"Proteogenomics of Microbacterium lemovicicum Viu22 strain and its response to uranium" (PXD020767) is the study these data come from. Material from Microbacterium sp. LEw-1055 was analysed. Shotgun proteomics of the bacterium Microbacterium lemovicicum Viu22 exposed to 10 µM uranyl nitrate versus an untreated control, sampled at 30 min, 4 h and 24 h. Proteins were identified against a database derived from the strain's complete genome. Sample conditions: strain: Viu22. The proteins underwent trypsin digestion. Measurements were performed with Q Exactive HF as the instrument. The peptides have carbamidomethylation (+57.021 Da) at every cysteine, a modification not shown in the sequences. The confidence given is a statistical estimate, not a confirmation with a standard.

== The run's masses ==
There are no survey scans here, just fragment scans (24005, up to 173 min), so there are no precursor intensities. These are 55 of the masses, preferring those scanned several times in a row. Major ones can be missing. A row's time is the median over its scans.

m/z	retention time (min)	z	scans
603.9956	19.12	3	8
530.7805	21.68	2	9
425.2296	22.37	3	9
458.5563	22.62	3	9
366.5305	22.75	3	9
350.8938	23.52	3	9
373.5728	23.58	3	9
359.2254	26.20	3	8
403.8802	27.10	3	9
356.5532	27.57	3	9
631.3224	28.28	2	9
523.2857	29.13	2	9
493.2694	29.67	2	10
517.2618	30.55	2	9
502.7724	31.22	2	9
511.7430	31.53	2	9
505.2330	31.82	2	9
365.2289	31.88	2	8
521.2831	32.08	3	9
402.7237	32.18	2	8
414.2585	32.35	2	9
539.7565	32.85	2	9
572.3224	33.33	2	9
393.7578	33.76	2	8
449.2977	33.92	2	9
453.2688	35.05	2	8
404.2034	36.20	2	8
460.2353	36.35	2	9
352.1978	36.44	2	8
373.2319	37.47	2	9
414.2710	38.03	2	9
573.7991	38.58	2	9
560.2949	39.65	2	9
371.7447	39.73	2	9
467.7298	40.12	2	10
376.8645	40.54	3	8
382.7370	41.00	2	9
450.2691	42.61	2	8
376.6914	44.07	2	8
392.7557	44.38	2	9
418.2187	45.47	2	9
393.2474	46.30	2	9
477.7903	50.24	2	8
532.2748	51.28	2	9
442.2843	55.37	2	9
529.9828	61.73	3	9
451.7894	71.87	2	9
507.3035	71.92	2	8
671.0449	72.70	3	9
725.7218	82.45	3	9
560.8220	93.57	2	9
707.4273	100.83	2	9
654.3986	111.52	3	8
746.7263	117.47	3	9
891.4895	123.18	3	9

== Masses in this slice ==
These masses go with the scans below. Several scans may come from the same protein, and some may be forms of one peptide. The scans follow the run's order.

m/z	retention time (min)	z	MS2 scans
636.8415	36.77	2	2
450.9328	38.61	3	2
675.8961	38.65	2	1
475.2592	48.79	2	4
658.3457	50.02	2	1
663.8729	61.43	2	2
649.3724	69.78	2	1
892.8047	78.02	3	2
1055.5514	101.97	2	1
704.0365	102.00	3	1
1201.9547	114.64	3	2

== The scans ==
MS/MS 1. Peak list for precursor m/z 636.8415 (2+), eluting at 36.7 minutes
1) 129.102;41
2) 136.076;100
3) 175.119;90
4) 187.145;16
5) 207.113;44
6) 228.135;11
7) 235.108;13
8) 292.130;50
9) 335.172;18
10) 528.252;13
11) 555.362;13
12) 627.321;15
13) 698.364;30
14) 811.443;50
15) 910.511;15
Best hit: YAGAVLAVTHDR
Conf.: 0.99
Peak assignments:
136.076  immonium Y
175.119  y1
292.130  b3
811.443  y7
207.113  a2
698.364  y6
627.321  y5
910.511  y8
528.252  y4
235.108  b2
228.135  internal GAV

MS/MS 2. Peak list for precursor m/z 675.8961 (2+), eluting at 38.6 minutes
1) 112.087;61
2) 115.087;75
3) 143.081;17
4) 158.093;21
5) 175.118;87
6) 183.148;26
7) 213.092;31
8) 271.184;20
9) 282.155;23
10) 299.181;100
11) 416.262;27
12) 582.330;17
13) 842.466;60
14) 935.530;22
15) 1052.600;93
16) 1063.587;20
Best hit: AARPLPTVEQIR
Conf.: 0.99
Peak assignments:
299.181  b3
1052.600  y9
175.118  y1
115.087  a2
112.087  immonium R-NH3
842.466  y7
416.262  y3
282.155  b3-NH3
935.530  b9
158.093  y1-NH3
271.184  a3
1063.587  b10
143.081  b2

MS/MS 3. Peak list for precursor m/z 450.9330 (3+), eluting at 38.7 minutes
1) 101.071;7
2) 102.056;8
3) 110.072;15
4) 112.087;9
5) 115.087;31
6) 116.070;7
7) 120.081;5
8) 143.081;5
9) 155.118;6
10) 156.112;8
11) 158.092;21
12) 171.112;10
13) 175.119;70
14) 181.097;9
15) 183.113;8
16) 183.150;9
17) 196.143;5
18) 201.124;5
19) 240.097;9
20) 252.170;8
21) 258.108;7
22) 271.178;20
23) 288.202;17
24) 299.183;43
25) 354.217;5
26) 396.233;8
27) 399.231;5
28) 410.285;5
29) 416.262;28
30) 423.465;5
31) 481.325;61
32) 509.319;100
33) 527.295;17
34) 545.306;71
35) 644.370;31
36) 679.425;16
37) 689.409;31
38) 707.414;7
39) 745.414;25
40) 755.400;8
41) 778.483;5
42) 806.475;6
The same neutral mass as scan 2, at another charge and at about the same time. The peaks in common include scan 2's b2, b3, y1 and y3.
Best hit: AARPLPTVEQIR
Conf.: 0.99
Peak assignments:
509.319  b5
545.306  y4
175.119  y1
481.325  a5
299.183  b3
644.370  y5
115.087  a2
689.409  b7-H2O
416.262  y3
745.414  y6
158.092  y1-NH3
271.178  y2-NH3
527.295  y4-H2O
288.202  y2
679.425  a7
112.087  immonium R-NH3
240.097  internal EQ-H2O
183.113  internal TV-H2O
396.233  b4
102.056  immonium E
707.414  b7
258.108  internal EQ
101.071  immonium Q
806.475  b8
201.124  internal TV
143.081  b2
399.231  y3-NH3
354.217  b7²⁺

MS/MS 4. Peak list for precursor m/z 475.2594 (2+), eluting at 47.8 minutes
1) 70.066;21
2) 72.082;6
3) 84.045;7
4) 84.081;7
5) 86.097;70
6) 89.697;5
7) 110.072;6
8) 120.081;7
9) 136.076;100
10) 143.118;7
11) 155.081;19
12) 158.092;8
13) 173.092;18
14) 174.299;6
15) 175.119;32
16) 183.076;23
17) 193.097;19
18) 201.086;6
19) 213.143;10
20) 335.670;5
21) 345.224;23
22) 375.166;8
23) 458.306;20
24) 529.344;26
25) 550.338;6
Best hit: EAGYAIGLR
Conf.: 0.99
Peak assignments:
136.076  immonium Y
86.097  immonium L/I
175.119  y1
529.344  y5
183.076  b2-H2O
345.224  y3
458.306  y4
173.092  a2
158.092  y1-NH3
84.045  immonium E-H2O
201.086  b2

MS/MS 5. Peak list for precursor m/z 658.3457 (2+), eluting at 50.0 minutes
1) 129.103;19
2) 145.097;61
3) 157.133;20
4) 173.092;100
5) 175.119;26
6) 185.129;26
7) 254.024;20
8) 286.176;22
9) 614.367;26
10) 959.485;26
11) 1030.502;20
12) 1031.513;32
Best hit: TALADTELPTGAR
Conf.: 0.90
Peak assignments:
173.092  b2
145.097  a2
175.119  y1
185.129  internal AL
959.485  y9
614.367  y6
286.176  b3
1030.502  y10
157.133  internal AL-CO

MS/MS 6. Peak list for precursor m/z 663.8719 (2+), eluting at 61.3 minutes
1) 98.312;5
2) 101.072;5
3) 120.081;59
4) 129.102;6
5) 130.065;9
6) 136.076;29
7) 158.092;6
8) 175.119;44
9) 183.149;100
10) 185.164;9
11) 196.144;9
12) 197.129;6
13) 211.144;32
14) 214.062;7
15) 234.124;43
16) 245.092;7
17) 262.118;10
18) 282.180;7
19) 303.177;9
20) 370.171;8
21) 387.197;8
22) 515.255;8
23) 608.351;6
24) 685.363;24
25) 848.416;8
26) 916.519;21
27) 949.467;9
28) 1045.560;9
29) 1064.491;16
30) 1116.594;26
Best hit: PIAEGASVLSVAGR
Conf.: 0.90
Peak assignments:
183.149  a2
175.119  y1
211.144  b2
1116.594  y12
916.519  y10
1045.560  y11
303.177  y3
282.180  b3
158.092  y1-NH3

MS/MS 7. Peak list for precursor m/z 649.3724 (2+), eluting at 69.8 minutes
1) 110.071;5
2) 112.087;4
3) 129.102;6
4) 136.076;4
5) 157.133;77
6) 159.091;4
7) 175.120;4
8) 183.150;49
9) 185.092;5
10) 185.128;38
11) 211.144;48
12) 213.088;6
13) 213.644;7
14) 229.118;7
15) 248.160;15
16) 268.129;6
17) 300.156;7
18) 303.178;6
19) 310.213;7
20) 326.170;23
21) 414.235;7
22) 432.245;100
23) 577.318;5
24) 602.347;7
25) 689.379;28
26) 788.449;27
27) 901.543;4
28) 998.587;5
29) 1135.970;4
Best hit: ALDPLVSGIPSTK
Conf.: 0.99
Peak assignments:
432.245  y4
157.133  a2
183.150  internal PL-CO
211.144  internal PL
185.128  b2
689.379  y7
788.449  y8
326.170  internal LDP
248.160  y2
414.235  y4-H2O
300.156  b3
229.118  internal LD
602.347  y6
310.213  internal PLV
213.088  internal DP
129.102  y1-H2O
998.587  y10
185.092  internal PS
901.543  y9

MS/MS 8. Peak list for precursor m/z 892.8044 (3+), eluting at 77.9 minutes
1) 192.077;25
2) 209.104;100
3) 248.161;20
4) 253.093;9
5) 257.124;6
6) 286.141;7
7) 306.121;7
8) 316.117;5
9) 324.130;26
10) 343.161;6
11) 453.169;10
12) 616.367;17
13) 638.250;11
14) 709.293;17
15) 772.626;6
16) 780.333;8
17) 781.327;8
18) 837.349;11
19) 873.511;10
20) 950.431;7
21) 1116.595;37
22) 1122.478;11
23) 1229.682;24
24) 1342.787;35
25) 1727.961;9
Best hit: AHDEANAAGIGDLVLINETRPLSATK
Conf.: 0.99
Peak assignments:
209.104  b2
1116.595  y10
1342.787  y12
324.130  b3
1229.682  y11
248.161  y2
616.367  y6
709.293  b7
638.250  b6
1122.478  b12
837.349  b9
873.511  y8
453.169  b4
253.093  internal HD
780.333  b8
950.431  b10
286.141  internal IGD
306.121  b3-H2O
257.124  internal ANA
343.161  internal GIGD
316.117  internal DEA

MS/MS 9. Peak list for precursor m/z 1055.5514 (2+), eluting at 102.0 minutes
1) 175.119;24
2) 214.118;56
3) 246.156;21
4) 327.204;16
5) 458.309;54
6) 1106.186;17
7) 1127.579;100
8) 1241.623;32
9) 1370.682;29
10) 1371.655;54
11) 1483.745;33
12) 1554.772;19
Best hit: VNLGTAALENPEWAADVIAR
Conf.: 0.99
Peak assignments:
1127.579  y10
214.118  b2
458.309  y4
1483.745  y13
1241.623  y11
1370.682  y12
175.119  y1
246.156  y2
1554.772  y14
327.204  b3

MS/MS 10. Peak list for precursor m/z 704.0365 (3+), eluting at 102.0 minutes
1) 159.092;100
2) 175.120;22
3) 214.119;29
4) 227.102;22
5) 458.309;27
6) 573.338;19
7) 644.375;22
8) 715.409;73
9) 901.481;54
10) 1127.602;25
Same neutral mass as scan 9, in a different charge state and at about the same time. Shared peaks include that scan's b2, y1, y4 and y10.
Best hit: VNLGTAALENPEWAADVIAR
Conf.: 0.90
Peak assignments:
159.092  immonium W
715.409  y7
901.481  y8
214.119  b2
458.309  y4
1127.602  y10
644.375  y6
175.120  y1
227.102  internal PE
573.338  y5

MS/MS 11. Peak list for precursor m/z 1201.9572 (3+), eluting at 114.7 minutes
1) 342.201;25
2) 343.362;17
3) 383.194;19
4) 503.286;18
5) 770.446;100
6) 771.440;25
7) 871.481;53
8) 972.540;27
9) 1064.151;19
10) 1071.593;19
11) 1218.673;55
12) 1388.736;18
Best hit: LVEIYQNTQGVLDGAQEAAGGTAVFVTTPVADLQK
Conf.: 0.60
Alternatives: another sequence or form (prob. 0.40)
Peak assignments:
770.446  y7
1218.673  y11
871.481  y8
972.540  y9
342.201  b3
1071.593  y10
383.194  internal PVAD
503.286  y4

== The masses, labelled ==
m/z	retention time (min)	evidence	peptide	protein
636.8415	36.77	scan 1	YAGAVLAVTHDR	-
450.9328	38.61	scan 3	AARPLPTVEQIR	-
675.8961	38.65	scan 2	AARPLPTVEQIR	-
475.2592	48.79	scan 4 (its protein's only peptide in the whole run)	EAGYAIGLR	Amino acid ABC transporter permease (A0A147F204) (rests on one peptide)
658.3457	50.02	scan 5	TALADTELPTGAR	-
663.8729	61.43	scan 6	PIAEGASVLSVAGR	-
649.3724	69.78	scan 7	ALDPLVSGIPSTK	-
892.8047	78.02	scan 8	AHDEANAAGIGDLVLINETRPLSATK	-
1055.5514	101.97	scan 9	VNLGTAALENPEWAADVIAR	-
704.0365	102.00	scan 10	VNLGTAALENPEWAADVIAR	-
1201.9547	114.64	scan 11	LVEIYQNTQGVLDGAQEAAGGTAVFVTTPVADLQK (uncertain)	-